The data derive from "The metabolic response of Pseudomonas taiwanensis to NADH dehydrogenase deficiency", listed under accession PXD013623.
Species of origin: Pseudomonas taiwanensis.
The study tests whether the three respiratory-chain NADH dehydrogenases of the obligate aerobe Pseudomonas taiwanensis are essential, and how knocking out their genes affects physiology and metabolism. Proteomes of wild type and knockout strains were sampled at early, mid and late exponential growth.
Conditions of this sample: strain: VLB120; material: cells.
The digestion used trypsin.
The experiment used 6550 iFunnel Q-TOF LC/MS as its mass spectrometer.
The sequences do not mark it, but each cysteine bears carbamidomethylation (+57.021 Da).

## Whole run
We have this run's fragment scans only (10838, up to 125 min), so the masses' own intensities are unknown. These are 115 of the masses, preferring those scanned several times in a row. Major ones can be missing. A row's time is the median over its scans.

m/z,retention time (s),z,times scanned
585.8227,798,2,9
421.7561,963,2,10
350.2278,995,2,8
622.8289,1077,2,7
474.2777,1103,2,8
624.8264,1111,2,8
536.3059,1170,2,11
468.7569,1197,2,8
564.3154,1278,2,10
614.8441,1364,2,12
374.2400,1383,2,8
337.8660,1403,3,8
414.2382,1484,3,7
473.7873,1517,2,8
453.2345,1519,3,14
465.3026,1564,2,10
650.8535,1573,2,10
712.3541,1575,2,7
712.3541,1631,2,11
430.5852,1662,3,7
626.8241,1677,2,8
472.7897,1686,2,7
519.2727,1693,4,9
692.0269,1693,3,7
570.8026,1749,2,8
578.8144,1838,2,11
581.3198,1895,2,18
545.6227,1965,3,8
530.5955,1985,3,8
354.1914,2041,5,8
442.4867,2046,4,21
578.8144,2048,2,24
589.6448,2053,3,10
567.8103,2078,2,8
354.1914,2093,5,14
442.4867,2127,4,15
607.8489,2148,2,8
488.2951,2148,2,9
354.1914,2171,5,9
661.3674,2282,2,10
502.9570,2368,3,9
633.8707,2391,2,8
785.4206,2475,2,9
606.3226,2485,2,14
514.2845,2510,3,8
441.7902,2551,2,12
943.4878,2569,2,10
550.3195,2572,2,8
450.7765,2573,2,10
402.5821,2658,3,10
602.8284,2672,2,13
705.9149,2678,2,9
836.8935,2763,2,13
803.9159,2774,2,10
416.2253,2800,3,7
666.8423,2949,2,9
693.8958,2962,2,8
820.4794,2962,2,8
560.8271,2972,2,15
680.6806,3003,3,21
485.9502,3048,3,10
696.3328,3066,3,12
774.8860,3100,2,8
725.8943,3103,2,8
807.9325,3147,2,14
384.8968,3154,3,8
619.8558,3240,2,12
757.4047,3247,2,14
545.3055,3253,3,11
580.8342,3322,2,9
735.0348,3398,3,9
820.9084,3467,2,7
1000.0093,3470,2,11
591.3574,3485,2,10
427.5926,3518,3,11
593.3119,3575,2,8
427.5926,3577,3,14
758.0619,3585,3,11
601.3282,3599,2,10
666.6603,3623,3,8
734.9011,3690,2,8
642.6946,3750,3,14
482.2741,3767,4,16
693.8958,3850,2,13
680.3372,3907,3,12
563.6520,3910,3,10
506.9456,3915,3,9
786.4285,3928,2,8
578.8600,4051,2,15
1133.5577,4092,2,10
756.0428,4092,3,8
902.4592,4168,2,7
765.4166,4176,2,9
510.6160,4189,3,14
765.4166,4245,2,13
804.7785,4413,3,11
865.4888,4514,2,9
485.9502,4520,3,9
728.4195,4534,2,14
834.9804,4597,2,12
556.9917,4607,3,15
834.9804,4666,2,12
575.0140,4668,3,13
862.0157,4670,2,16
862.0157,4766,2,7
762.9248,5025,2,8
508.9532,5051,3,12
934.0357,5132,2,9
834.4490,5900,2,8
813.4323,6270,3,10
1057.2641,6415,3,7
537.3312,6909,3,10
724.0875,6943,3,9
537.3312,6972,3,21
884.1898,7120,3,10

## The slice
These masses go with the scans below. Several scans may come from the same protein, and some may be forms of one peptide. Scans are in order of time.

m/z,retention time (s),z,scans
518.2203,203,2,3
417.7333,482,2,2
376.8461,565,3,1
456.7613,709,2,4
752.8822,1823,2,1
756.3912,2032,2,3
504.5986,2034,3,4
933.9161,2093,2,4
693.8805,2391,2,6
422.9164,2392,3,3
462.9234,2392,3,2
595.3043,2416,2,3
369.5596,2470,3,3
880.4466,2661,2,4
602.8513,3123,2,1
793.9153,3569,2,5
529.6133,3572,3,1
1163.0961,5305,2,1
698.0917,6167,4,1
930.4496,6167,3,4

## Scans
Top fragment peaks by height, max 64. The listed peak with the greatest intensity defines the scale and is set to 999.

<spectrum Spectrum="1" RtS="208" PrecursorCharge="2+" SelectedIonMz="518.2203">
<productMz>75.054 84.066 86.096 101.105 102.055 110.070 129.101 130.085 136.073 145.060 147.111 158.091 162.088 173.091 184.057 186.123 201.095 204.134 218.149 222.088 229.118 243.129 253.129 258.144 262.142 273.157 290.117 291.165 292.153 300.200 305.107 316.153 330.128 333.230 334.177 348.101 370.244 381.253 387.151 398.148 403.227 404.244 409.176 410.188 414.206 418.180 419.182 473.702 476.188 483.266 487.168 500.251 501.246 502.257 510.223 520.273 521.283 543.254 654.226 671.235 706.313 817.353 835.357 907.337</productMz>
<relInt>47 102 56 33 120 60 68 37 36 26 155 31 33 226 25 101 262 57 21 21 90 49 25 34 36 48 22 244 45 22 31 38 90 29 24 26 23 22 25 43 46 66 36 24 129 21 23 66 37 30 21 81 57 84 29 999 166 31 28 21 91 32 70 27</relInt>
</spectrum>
ID: AEEYGSHDK
Match probability: 99%
Peak annotations: {"147.111": "y1", "262.142": "y2", "543.254": "y5", "706.313": "y6", "835.357": "y7", "418.180": "y7^2", "330.128": "b3", "129.101": "y1-H2O", "130.085": "y1-NH3", "817.353": "y7-H2O", "409.176": "y7-H2O^2", "473.702": "y8-H2O^2", "173.091": "a2", "102.055": "Imm-E", "110.070": "Imm-H", "136.073": "Imm-Y"}

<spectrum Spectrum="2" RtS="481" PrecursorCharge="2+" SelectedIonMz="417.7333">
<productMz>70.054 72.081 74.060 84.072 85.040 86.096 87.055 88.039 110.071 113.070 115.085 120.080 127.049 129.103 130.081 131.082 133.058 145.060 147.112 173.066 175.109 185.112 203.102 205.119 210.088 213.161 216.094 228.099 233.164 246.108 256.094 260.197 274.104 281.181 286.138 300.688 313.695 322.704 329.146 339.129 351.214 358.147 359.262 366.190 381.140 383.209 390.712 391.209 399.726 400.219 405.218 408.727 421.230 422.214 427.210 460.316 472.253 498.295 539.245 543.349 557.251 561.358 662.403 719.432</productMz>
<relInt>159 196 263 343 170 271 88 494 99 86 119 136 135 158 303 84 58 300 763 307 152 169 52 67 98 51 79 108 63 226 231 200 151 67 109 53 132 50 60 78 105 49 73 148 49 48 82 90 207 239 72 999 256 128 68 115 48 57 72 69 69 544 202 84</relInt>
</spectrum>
ID: DGTTTVLK
Match probability: 90%
Peak annotations: {"147.112": "y1", "260.197": "y2", "359.262": "y3", "460.316": "y4", "561.358": "y5", "281.181": "y5^2", "662.403": "y6", "719.432": "y7", "274.104": "b3", "129.103": "y1-H2O", "543.349": "y5-H2O", "322.704": "y6-H2O^2", "351.214": "y7-H2O^2", "256.094": "b3-H2O", "557.251": "b6-H2O", "88.039": "a1", "145.060": "a2", "246.108": "a3", "408.727": "p-H2O^2", "175.109": "internal TT-CO", "203.102": "internal TT", "72.081": "Imm-V", "74.060": "Imm-T", "86.096": "Imm-L/I"}

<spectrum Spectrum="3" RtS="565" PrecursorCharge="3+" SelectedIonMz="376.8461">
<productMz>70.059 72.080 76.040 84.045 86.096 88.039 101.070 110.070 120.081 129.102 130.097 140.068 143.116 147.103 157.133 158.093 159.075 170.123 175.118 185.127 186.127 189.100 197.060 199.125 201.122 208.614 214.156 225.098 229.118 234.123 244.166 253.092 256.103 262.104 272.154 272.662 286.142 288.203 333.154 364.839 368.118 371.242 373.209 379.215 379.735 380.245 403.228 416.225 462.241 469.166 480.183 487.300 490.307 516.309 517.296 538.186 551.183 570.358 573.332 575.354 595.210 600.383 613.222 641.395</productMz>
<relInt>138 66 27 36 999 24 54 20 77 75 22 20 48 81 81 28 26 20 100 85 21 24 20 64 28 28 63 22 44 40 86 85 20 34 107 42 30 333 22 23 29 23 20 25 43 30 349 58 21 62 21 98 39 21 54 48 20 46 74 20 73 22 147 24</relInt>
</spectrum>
ID: DHDTSGLDIR
Match probability: 99%
Peak annotations: {"175.118": "y1", "288.203": "y2", "403.228": "y3", "516.309": "y4", "573.332": "y5", "253.092": "b2", "368.118": "b3", "469.166": "b4", "613.222": "b6", "158.093": "y1-NH3", "538.186": "b5-H2O", "595.210": "b6-H2O", "88.039": "a1", "225.098": "a2", "201.122": "internal LD-CO", "229.118": "internal LD", "86.096": "Imm-L/I", "110.070": "Imm-H"}

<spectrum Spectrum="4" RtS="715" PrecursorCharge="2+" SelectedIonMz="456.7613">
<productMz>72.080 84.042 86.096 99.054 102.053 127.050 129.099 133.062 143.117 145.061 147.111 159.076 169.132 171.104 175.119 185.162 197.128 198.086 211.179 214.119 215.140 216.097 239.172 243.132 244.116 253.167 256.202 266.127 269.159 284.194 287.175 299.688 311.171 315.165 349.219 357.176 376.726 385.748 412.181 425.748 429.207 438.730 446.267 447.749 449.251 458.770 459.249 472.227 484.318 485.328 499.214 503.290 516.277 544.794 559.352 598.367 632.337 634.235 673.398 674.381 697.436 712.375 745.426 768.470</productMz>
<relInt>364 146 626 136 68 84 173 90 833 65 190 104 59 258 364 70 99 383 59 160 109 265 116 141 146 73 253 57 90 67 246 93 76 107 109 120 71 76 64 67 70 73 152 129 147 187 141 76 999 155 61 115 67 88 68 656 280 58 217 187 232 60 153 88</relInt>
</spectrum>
ID: GSAVNPVLR
Match probability: 99%
Peak annotations: {"175.119": "y1", "484.318": "y4", "598.367": "y5", "299.688": "y5^2", "697.436": "y6", "349.219": "y6^2", "768.470": "y7", "145.061": "b2", "216.097": "b3", "315.165": "b4", "429.207": "b5", "127.050": "b2-H2O", "198.086": "b3-H2O", "412.181": "b5-NH3", "159.076": "internal SA", "169.132": "internal PV-CO", "197.128": "internal PV", "214.119": "internal VN", "311.171": "internal VNP", "72.080": "Imm-V", "86.096": "Imm-L/I"}

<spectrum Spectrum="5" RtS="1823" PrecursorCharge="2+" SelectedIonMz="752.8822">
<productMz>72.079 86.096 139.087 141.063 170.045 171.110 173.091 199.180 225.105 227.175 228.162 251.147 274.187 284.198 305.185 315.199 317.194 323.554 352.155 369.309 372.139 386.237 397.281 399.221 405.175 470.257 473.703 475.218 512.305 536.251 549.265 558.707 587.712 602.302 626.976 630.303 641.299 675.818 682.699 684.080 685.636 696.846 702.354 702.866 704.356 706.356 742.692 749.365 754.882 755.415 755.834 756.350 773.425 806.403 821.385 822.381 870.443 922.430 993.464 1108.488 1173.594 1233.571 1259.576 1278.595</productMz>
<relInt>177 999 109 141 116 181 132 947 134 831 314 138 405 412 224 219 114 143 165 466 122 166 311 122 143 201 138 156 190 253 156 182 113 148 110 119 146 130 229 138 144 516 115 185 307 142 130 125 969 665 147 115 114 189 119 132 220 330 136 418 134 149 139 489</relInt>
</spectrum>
ID: IIGIDATDAVACSAK
Match probability: 99%
Peak annotations: {"305.185": "y3", "536.251": "y5", "706.356": "y7", "821.385": "y8", "922.430": "y9", "993.464": "y10", "1108.488": "y11", "1278.595": "y13", "227.175": "b2", "284.198": "b3", "397.281": "b4", "512.305": "b5", "870.443": "b9", "199.180": "a2", "399.221": "internal IGID", "72.079": "Imm-V", "86.096": "Imm-L/I"}

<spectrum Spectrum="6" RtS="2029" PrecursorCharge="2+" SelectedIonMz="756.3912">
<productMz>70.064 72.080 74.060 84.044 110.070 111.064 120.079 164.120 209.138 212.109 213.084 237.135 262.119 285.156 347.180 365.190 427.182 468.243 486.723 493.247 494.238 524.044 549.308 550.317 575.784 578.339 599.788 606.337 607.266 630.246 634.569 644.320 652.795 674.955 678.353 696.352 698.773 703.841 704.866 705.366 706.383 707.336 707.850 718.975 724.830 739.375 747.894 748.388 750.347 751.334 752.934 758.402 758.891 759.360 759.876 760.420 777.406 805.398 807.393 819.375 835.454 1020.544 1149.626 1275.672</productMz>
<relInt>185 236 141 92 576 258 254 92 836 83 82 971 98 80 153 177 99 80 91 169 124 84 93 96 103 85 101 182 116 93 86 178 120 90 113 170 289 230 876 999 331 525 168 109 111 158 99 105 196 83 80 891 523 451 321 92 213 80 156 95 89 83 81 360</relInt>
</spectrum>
ID: HVQQLVEENFLR
Match probability: 90%
Peak annotations: {"549.308": "y4", "678.353": "y5", "807.393": "y6", "1275.672": "y10", "237.135": "b2", "365.190": "b3", "493.247": "b4", "606.337": "b5", "347.180": "b3-H2O", "209.138": "a2", "578.339": "a5", "747.894": "p-NH3^2", "72.080": "Imm-V", "84.044": "Imm-E-H2O", "110.070": "Imm-H", "120.079": "Imm-F"}

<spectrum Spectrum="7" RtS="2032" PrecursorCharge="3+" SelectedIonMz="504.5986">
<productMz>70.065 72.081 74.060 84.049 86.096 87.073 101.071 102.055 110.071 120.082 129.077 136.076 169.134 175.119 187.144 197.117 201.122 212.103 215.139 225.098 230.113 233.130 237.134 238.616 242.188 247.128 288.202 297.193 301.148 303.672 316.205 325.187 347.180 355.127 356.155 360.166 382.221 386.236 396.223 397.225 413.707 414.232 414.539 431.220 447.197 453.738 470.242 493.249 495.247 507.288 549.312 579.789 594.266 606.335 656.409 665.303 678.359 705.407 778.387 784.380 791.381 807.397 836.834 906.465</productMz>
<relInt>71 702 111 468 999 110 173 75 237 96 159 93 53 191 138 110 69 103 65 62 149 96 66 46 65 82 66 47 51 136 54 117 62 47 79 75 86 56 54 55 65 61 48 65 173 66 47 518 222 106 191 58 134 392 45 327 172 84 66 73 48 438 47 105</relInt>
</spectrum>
The same neutral mass as scan 6, in a different charge state and at about the same time. The peaks in common include scan 6's b2, b4, b5, y4, y5 and y6.
ID: HVQQLVEENFLR
Match probability: 99%
Peak annotations: {"175.119": "y1", "288.202": "y2", "549.312": "y4", "678.359": "y5", "807.397": "y6", "906.465": "y7", "453.738": "y7^2", "237.134": "b2", "493.249": "b4", "247.128": "b4^2", "606.335": "b5", "303.672": "b5^2", "705.407": "b6", "347.180": "b3-H2O", "238.616": "b4-NH3^2", "72.081": "Imm-V", "86.096": "Imm-L/I", "101.071": "Imm-Q", "102.055": "Imm-E", "110.071": "Imm-H", "120.082": "Imm-F"}

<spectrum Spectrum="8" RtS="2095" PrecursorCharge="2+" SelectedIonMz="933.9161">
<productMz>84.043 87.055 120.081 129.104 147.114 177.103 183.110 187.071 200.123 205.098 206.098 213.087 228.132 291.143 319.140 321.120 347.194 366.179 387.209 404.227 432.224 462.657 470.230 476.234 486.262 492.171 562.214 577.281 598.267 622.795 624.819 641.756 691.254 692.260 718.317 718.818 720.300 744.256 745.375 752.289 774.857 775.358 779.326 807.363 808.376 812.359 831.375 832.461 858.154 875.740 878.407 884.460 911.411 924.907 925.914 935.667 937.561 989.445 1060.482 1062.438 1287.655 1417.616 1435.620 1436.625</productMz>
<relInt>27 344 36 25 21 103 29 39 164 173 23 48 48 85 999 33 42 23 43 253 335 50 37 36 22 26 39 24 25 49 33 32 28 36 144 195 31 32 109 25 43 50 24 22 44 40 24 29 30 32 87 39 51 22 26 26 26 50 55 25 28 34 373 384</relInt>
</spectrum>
ID: GFNIPDYADEPATEAEK
Match probability: 95%
Peak annotations: {"147.114": "y1", "347.194": "y3", "476.234": "y4", "577.281": "y5", "745.375": "y7", "989.445": "y9", "1060.482": "y10", "1435.620": "y13", "718.317": "y13^2", "774.857": "y14^2", "205.098": "b2", "319.140": "b3", "432.224": "b4", "807.363": "b7", "878.407": "b8", "129.104": "y1-H2O", "1417.616": "y13-H2O", "177.103": "a2", "291.143": "a3", "924.907": "p-H2O^2", "187.071": "internal AD", "213.087": "internal PD", "562.214": "internal PDYAD", "691.254": "internal PDYADE", "87.055": "Imm-N", "120.081": "Imm-F", "718.818": "y13^2+i", "775.358": "y14^2+i", "1436.625": "y13+i"}

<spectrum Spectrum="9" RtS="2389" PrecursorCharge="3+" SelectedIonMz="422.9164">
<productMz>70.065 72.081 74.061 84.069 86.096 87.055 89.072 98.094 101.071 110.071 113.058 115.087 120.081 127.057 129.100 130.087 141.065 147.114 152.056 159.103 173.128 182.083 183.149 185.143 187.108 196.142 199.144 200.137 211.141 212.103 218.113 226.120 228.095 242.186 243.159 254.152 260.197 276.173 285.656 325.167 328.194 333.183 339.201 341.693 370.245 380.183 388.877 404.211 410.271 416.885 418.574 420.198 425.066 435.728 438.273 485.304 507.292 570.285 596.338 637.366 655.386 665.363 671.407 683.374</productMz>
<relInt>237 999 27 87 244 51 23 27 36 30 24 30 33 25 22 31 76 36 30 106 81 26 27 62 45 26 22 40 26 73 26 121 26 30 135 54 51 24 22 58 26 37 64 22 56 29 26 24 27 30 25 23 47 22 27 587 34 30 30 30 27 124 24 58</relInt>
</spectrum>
ID: LPNISASVPQLK
Match probability: 99%
Peak annotations: {"147.114": "y1", "74.061": "y1^2", "260.197": "y2", "485.304": "y4", "243.159": "y4^2", "671.407": "y6", "211.141": "b2", "438.273": "b4", "596.338": "b6", "683.374": "b7", "130.087": "y1-NH3", "242.186": "y2-H2O", "370.245": "y3-H2O", "507.292": "b5-H2O", "665.363": "b7-H2O", "183.149": "a2", "187.108": "internal SV", "212.103": "internal PN", "226.120": "internal PQ", "339.201": "internal PQL", "570.285": "internal PNISAS", "70.065": "Imm-P", "72.081": "Imm-V", "86.096": "Imm-L/I", "87.055": "Imm-N", "101.071": "Imm-Q"}

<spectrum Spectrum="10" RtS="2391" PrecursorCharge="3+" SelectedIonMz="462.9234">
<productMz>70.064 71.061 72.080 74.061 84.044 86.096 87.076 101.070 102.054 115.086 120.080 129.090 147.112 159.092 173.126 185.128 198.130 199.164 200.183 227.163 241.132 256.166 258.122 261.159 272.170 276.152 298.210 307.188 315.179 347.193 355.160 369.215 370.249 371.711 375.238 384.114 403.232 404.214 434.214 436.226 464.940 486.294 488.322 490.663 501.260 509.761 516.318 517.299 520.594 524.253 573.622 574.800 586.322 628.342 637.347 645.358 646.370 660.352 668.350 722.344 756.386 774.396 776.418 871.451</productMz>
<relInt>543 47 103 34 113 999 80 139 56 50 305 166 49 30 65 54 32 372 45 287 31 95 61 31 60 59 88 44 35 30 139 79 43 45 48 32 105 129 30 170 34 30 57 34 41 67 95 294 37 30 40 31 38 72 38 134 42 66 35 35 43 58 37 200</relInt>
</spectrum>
ID: ILAAFPEQLGAEK
Match probability: 99%
Peak annotations: {"147.112": "y1", "74.061": "y1^2", "276.152": "y2", "347.193": "y3", "404.214": "y4", "517.299": "y5", "645.358": "y6", "774.396": "y7", "871.451": "y8", "436.226": "y8^2", "509.761": "y9^2", "637.347": "y12^2", "298.210": "b3", "516.318": "b5", "628.342": "y6-NH3", "756.386": "y7-H2O", "501.260": "y9-NH3^2", "488.322": "a5", "185.128": "internal LA", "256.166": "internal LAA", "355.160": "internal PEQ", "403.232": "internal LAAF", "70.064": "Imm-P", "84.044": "Imm-E-H2O", "86.096": "Imm-L/I", "101.070": "Imm-Q", "102.054": "Imm-E", "120.080": "Imm-F"}

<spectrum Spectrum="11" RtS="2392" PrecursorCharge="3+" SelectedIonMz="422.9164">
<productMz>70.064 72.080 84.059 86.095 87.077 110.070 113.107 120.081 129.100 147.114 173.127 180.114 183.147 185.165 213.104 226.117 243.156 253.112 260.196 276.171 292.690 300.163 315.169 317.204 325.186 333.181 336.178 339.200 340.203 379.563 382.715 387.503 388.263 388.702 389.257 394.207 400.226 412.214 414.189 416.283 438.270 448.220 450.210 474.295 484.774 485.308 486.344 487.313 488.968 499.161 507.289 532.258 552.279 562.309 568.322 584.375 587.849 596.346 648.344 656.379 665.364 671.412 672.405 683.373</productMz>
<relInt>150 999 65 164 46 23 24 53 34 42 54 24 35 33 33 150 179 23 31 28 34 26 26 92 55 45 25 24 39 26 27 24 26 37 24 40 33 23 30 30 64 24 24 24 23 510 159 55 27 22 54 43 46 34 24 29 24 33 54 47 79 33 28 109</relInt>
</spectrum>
Same precursor as scan 9 and at about the same time. The peaks in common include scan 9's b4, b6, b7, y1, y2, y4, y4^2 and y6.
ID: LPNISASVPQLK
Match probability: 99%
Peak annotations: {"147.114": "y1", "260.196": "y2", "388.263": "y3", "485.308": "y4", "243.156": "y4^2", "584.375": "y5", "292.690": "y5^2", "671.412": "y6", "325.186": "b3", "438.270": "b4", "596.346": "b6", "683.373": "b7", "568.322": "y11-H2O^2", "507.289": "b5-H2O", "665.364": "b7-H2O", "183.147": "a2", "226.117": "internal PQ", "315.169": "internal NIS", "339.200": "internal PQL", "70.064": "Imm-P", "72.080": "Imm-V", "86.095": "Imm-L/I"}

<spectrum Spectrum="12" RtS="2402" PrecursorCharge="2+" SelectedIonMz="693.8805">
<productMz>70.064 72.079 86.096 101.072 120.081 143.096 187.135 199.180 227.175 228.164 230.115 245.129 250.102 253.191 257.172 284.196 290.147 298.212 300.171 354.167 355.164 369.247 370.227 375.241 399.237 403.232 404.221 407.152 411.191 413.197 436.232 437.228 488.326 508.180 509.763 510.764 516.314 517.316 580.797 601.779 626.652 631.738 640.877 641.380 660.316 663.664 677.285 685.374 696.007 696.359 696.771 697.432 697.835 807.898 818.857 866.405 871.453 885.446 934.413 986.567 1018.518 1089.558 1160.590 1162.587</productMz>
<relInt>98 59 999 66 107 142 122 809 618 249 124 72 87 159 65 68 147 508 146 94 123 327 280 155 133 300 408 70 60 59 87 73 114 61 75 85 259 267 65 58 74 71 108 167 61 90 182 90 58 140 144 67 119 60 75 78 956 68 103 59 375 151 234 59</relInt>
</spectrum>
Same neutral mass as scan 10, at another charge and at about the same time. The peaks in common include scan 10's b3, b5, y4, y8, y8^2 and y9^2.
ID: ILAAFPEQLGAEK
Match probability: 90%
Peak annotations: {"404.221": "y4", "871.453": "y8", "436.232": "y8^2", "1018.518": "y9", "509.763": "y9^2", "1089.558": "y10", "1160.590": "y11", "580.797": "y11^2", "227.175": "b2", "298.212": "b3", "369.247": "b4", "516.314": "b5", "199.180": "a2", "685.374": "p-NH3^2", "245.129": "internal FP", "403.232": "internal LAAF", "70.064": "Imm-P", "86.096": "Imm-L/I", "120.081": "Imm-F"}

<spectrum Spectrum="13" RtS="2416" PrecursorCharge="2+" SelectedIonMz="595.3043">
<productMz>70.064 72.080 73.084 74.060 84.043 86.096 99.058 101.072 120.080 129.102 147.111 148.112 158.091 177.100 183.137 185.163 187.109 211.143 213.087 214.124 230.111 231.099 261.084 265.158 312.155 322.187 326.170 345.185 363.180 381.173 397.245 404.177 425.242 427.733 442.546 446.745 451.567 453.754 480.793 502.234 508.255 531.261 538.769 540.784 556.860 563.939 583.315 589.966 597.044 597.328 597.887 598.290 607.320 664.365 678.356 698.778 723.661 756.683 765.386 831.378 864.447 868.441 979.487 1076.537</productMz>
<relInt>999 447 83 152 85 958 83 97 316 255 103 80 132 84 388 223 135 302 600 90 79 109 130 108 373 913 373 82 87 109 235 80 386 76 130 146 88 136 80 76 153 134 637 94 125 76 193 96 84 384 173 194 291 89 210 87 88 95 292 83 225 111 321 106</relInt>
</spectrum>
ID: LPDVSAVADFR
Match probability: 90%
Peak annotations: {"322.187": "y2", "508.255": "y4", "607.320": "y5", "678.356": "y6", "765.386": "y7", "864.447": "y8", "979.487": "y9", "1076.537": "y10", "538.769": "y10^2", "211.143": "b2", "326.170": "b3", "425.242": "b4", "583.315": "b6", "868.441": "b9", "158.091": "y1-NH3", "664.365": "b7-H2O", "397.245": "a4", "187.109": "internal VS", "213.087": "internal PD", "312.155": "internal PDV", "70.064": "Imm-P", "72.080": "Imm-V", "86.096": "Imm-L/I", "120.080": "Imm-F", "73.084": "Imm-V+i"}

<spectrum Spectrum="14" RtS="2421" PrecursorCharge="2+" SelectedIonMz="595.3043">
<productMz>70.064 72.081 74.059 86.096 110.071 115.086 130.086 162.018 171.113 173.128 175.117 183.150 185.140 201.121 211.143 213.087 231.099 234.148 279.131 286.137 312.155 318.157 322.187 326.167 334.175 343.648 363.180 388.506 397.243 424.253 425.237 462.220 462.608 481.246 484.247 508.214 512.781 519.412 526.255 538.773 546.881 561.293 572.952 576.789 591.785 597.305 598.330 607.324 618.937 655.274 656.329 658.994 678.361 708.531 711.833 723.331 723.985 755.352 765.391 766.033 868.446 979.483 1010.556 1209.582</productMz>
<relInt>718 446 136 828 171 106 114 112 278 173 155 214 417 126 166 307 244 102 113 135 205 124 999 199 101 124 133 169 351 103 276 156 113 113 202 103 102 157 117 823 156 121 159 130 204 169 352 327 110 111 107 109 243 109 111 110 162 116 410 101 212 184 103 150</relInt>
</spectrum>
Same precursor as scan 13 and at about the same time. The peaks in common include scan 13's b4, b9, y2, y5, y6, y7, y9 and y10^2.
ID: LPDVSAVADFR
Match probability: 90%
Peak annotations: {"175.117": "y1", "322.187": "y2", "607.324": "y5", "678.361": "y6", "765.391": "y7", "979.483": "y9", "538.773": "y10^2", "211.143": "b2", "326.167": "b3", "425.237": "b4", "868.446": "b9", "481.246": "y9-H2O^2", "183.150": "a2", "397.243": "a4", "171.113": "internal AV", "213.087": "internal PD", "312.155": "internal PDV", "70.064": "Imm-P", "72.081": "Imm-V", "86.096": "Imm-L/I"}

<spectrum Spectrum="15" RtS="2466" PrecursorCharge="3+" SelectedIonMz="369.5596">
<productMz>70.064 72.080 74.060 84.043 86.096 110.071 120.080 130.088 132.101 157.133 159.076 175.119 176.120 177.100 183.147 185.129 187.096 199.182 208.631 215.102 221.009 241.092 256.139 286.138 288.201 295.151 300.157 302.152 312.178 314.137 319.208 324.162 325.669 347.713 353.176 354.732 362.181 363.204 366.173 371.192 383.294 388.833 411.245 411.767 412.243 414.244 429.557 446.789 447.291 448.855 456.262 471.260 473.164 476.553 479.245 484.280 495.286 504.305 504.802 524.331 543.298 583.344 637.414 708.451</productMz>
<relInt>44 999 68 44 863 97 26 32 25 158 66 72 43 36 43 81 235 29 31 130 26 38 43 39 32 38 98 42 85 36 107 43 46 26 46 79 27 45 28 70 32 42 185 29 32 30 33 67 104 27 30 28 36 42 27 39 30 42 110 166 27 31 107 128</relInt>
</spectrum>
ID: VDALALIVHR
Match probability: 99%
Peak annotations: {"175.119": "y1", "312.178": "y2", "411.245": "y3", "524.331": "y4", "637.414": "y5", "319.208": "y5^2", "708.451": "y6", "354.732": "y6^2", "446.789": "y8^2", "504.305": "y9^2", "215.102": "b2", "286.138": "b3", "583.344": "b6", "295.151": "y2-NH3", "157.133": "internal AL-CO", "185.129": "internal AL", "300.157": "internal DAL", "371.192": "internal DALA", "72.080": "Imm-V", "86.096": "Imm-L/I", "110.071": "Imm-H"}

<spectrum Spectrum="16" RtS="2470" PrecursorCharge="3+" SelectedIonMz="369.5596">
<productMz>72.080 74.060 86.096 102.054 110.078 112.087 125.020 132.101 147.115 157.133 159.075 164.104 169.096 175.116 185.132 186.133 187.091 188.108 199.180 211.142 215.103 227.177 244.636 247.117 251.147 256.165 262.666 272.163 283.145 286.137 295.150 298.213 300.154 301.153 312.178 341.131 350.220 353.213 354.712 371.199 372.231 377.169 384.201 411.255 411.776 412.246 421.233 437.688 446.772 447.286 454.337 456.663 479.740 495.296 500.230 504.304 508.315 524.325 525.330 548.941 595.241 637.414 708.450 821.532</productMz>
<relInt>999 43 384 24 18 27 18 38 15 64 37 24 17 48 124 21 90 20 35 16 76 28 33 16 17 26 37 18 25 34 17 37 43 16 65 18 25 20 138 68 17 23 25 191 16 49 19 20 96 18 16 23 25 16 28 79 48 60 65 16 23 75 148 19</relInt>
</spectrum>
Same precursor as scan 15 and at about the same time. The peaks in common include that scan's b2, b3, y1, y2, y4, y5, y6 and y9^2.
ID: VDALALIVHR
Match probability: 99%
Peak annotations: {"175.116": "y1", "312.178": "y2", "524.325": "y4", "262.666": "y4^2", "637.414": "y5", "708.450": "y6", "821.532": "y7", "504.304": "y9^2", "215.103": "b2", "286.137": "b3", "295.150": "y2-NH3", "495.296": "y9-H2O^2", "256.165": "internal ALA", "298.213": "internal LAL", "300.154": "internal DAL", "350.220": "internal IVH", "72.080": "Imm-V", "86.096": "Imm-L/I", "112.087": "Imm-R-NH3"}

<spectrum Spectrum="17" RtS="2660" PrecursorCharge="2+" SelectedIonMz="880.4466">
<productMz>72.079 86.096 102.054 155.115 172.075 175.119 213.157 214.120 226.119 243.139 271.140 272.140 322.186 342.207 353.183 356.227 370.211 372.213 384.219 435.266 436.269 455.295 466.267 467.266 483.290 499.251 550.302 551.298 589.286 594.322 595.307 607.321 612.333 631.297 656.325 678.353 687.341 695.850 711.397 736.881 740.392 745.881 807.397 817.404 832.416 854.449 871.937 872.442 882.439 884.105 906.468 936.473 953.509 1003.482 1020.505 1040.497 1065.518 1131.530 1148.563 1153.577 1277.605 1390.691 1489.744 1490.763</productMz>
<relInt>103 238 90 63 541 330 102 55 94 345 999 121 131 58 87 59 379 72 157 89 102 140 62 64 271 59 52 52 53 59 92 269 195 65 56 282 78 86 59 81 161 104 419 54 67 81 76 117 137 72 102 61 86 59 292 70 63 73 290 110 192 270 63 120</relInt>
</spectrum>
ID: GNVVLEQNVEAGDIFR
Match probability: 99%
Peak annotations: {"175.119": "y1", "322.186": "y2", "435.266": "y3", "550.302": "y4", "607.321": "y5", "678.353": "y6", "807.397": "y7", "906.468": "y8", "1020.505": "y9", "1148.563": "y10", "1277.605": "y11", "1390.691": "y12", "695.850": "y12^2", "1489.744": "y13", "172.075": "b2", "271.140": "b3", "370.211": "b4", "483.290": "b5", "612.333": "b6", "740.392": "b7", "854.449": "b8", "953.509": "b9", "1153.577": "b11", "1003.482": "y9-NH3", "1131.530": "y10-NH3", "687.341": "y12-NH3^2", "736.881": "y13-NH3^2", "353.183": "b4-NH3", "466.267": "b5-NH3", "594.322": "b6-H2O", "595.307": "b6-NH3", "936.473": "b9-NH3", "1065.518": "b10-NH3", "455.295": "a5", "871.937": "p-NH3^2", "213.157": "internal VL", "214.120": "internal NV", "72.079": "Imm-V", "86.096": "Imm-L/I", "102.054": "Imm-E", "872.442": "p-NH3^2+i"}

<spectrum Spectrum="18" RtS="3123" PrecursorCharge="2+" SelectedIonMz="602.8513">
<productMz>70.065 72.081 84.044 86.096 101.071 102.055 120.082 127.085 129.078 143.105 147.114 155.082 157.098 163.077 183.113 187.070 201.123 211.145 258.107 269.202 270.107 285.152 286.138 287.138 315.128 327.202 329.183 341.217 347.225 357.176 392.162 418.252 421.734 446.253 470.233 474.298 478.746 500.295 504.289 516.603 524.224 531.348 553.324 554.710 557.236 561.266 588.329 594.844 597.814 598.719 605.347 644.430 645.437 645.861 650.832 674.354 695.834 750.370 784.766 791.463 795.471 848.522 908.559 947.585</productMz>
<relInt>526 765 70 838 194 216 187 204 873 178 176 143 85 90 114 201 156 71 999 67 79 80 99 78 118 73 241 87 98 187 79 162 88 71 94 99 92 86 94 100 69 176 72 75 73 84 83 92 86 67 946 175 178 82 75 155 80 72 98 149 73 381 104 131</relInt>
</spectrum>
ID: AGEVGFIIASIK
Match probability: 99%
Peak annotations: {"147.114": "y1", "347.225": "y3", "531.348": "y5", "644.430": "y6", "848.522": "y8", "947.585": "y9", "474.298": "y9^2", "258.107": "b3", "357.176": "b4", "561.266": "b6", "674.354": "b7", "101.071": "a2", "329.183": "a4", "286.138": "internal GEV", "72.081": "Imm-V", "84.044": "Imm-E-H2O", "86.096": "Imm-L/I", "102.055": "Imm-E", "120.082": "Imm-F"}

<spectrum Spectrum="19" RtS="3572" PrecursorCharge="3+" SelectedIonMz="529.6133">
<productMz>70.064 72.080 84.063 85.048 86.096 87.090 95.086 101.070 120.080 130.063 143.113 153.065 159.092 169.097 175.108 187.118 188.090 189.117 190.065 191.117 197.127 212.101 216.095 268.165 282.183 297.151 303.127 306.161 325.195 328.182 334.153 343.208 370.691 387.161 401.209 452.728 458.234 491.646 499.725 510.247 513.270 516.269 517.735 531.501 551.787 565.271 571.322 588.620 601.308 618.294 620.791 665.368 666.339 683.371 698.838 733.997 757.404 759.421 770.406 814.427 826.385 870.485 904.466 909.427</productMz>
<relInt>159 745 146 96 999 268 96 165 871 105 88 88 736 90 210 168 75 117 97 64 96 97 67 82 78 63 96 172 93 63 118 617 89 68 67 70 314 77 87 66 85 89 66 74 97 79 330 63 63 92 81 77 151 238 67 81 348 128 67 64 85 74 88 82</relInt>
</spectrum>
ID: LSNTPAVFWLDPAR
Match probability: 90%
Peak annotations: {"343.208": "y3", "458.234": "y4", "571.322": "y5", "757.404": "y6", "904.466": "y7", "513.270": "b5", "683.371": "b7", "325.195": "y3-H2O", "370.691": "y6-NH3^2", "297.151": "b3-H2O", "665.368": "b7-H2O", "666.339": "b7-NH3", "169.097": "internal PA", "268.165": "internal PAV", "303.127": "internal SNT", "306.161": "internal FW-CO", "334.153": "internal FW", "70.064": "Imm-P", "72.080": "Imm-V", "86.096": "Imm-L/I", "120.080": "Imm-F", "159.092": "Imm-W"}

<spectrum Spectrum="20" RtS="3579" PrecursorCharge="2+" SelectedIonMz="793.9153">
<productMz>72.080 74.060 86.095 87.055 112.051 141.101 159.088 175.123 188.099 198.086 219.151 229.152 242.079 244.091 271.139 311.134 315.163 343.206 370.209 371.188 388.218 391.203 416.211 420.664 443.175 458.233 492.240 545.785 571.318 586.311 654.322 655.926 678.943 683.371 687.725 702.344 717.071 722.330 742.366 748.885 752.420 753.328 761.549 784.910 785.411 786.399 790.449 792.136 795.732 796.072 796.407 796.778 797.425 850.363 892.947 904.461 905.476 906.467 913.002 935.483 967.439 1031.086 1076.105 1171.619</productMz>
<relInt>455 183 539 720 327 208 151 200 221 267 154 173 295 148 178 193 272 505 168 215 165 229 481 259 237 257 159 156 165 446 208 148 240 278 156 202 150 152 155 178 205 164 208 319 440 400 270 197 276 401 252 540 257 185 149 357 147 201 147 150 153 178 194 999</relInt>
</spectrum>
The same neutral mass as scan 19, at another charge and at about the same time. Recurring here: that scan's b7, y3, y4, y5 and y7.
ID: LSNTPAVFWLDPAR
Match probability: 90%
Peak annotations: {"343.206": "y3", "458.233": "y4", "571.318": "y5", "904.461": "y7", "1171.619": "y10", "586.311": "y10^2", "315.163": "b3", "416.211": "b4", "683.371": "b7", "388.218": "a4", "784.910": "p-H2O^2", "72.080": "Imm-V", "74.060": "Imm-T", "86.095": "Imm-L/I", "87.055": "Imm-N", "159.088": "Imm-W", "785.411": "p-H2O^2+i"}

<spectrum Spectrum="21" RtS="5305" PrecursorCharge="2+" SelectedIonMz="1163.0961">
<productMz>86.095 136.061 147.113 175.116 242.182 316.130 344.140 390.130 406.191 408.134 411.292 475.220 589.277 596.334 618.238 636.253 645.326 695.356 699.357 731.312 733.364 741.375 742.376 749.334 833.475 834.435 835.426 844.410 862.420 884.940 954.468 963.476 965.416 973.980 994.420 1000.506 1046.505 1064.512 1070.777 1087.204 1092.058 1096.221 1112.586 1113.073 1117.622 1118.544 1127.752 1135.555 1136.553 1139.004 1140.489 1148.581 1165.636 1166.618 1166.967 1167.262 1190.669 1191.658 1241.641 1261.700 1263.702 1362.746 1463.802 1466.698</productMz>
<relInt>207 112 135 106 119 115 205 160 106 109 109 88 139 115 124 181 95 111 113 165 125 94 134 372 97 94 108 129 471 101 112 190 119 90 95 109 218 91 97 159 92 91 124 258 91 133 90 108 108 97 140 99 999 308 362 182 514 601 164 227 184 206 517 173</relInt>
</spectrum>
ID: EYDLDLITTAPSVIYELELK
Match probability: 90%
Peak annotations: {"147.113": "y1", "1190.669": "y10", "1261.700": "y11", "1362.746": "y12", "1463.802": "y13", "408.134": "b3", "636.253": "b5", "749.334": "b6", "862.420": "b7", "963.476": "b8", "1064.512": "b9", "1135.555": "b10", "390.130": "b3-H2O", "618.238": "b5-H2O", "844.410": "b7-H2O", "1046.505": "b9-H2O", "86.095": "Imm-L/I", "1136.553": "b10+i"}

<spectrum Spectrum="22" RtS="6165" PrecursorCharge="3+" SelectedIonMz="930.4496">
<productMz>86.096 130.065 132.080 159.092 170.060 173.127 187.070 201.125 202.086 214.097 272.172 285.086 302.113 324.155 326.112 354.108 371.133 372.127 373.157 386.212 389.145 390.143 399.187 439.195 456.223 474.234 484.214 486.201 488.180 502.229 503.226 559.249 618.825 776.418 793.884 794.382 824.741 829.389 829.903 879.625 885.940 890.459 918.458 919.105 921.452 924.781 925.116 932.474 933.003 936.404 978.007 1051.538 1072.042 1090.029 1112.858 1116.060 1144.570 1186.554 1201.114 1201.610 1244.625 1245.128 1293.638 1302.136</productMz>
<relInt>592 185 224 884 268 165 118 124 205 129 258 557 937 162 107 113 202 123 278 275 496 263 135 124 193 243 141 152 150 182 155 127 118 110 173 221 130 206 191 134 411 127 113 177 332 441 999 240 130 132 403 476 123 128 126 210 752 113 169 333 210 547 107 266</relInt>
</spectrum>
ID: WDSLGEFLALAASLEHLGNTYDNPR
Match probability: 99%
Peak annotations: {"272.172": "y2", "386.212": "y3", "936.404": "y8", "1186.554": "y10", "793.884": "y14^2", "829.389": "y15^2", "885.940": "y16^2", "921.452": "y17^2", "978.007": "y18^2", "1051.538": "y19^2", "1116.060": "y20^2", "1144.570": "y21^2", "1201.114": "y22^2", "1244.625": "y23^2", "1302.136": "y24^2", "302.113": "b2", "389.145": "b3", "502.229": "b4", "559.249": "b5", "1293.638": "y24-NH3^2", "371.133": "b3-H2O", "484.214": "b4-H2O", "918.458": "b17-H2O^2", "474.234": "a4", "924.781": "p-NH3^3", "173.127": "internal SL-CO", "187.070": "internal GE", "201.125": "internal SL", "86.096": "Imm-L/I", "159.092": "Imm-W", "794.382": "y14^2+i", "925.116": "p-NH3^3+i", "1201.610": "y22^2+i", "1245.128": "y23^2+i"}

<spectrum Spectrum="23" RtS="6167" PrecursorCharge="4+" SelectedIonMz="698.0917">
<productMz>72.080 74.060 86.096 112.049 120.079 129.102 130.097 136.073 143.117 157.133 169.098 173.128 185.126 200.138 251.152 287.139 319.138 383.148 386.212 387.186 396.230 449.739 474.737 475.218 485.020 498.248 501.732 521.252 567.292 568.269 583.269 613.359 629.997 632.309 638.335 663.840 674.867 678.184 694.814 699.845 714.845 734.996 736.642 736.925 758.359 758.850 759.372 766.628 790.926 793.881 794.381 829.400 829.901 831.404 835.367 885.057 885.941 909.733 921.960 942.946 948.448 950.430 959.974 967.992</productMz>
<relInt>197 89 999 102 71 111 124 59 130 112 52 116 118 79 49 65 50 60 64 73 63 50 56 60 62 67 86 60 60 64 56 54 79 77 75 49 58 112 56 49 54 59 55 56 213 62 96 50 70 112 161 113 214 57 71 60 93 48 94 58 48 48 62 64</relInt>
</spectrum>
The same neutral mass as scan 22, at another charge and at about the same time. Shared peaks include that scan's y3, y14^2, y15^2 and y16^2.
ID: WDSLGEFLALAASLEHLGNTYDNPR
Match probability: 90%
Peak annotations: {"386.212": "y3", "714.845": "y12^2", "758.359": "y13^2", "793.881": "y14^2", "829.400": "y15^2", "885.941": "y16^2", "835.367": "b7", "948.448": "b8", "387.186": "internal SLGE", "74.060": "Imm-T", "86.096": "Imm-L/I", "120.079": "Imm-F", "136.073": "Imm-Y", "794.381": "y14^2+i", "829.901": "y15^2+i"}

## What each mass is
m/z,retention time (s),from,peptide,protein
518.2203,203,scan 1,AEEYGSHDK,Isocitrate dehydrogenase [NADP] (A0ABR6V1U4)
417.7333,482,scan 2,DGTTTVLK,Isocitrate dehydrogenase [NADP] (A0ABR6V1U4)
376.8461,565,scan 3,DHDTSGLDIR,Isocitrate dehydrogenase [NADP] (A0ABR6V1U4)
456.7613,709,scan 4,GSAVNPVLR,a variant or close relative of Isocitrate dehydrogenase [NADP] (A0ABR6V1U4)
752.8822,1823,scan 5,IIGIDATDAVACSAK,lepA
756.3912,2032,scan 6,HVQQLVEENFLR,Isocitrate dehydrogenase [NADP] (A0ABR6V1U4)
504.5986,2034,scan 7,HVQQLVEENFLR,Isocitrate dehydrogenase [NADP] (A0ABR6V1U4)
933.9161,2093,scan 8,GFNIPDYADEPATEAEK,Isocitrate dehydrogenase [NADP] (A0ABR6V1U4)
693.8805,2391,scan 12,ILAAFPEQLGAEK,Isocitrate dehydrogenase [NADP] (A0ABR6V1U4)
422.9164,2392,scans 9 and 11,LPNISASVPQLK,Isocitrate dehydrogenase [NADP] (A0ABR6V1U4)
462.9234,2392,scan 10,ILAAFPEQLGAEK,Isocitrate dehydrogenase [NADP] (A0ABR6V1U4)
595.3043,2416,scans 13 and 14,LPDVSAVADFR,lepA
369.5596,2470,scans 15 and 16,VDALALIVHR,lepA
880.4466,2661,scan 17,GNVVLEQNVEAGDIFR,Isocitrate dehydrogenase [NADP] (A0ABR6V1U4)
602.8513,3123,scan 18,AGEVGFIIASIK,lepA
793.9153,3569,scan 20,LSNTPAVFWLDPAR,Isocitrate dehydrogenase [NADP] (A0ABR6V1U4)
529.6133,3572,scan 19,LSNTPAVFWLDPAR,Isocitrate dehydrogenase [NADP] (A0ABR6V1U4)
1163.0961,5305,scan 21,EYDLDLITTAPSVIYELELK,lepA
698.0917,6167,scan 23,WDSLGEFLALAASLEHLGNTYDNPR,Isocitrate dehydrogenase [NADP] (A0ABR6V1U4)
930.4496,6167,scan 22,WDSLGEFLALAASLEHLGNTYDNPR,Isocitrate dehydrogenase [NADP] (A0ABR6V1U4)

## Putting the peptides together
- Scans 1, 2, 3, 4, 6, 7, 8, 9, 10, 11, 12, 17, 19, 20, 22 and 23: 11 peptides of Isocitrate dehydrogenase [NADP] (HU747_01525, A0ABR6V1U4) or of its close relatives.
- Scans 5, 13, 14, 15, 16, 18 and 21: 5 peptides of Elongation factor 4 (lepA, A0ABR6V9F1). These scans cover residues 153-167, 255-266, 361-380, 393-403 and 495-504 of its 599 residues.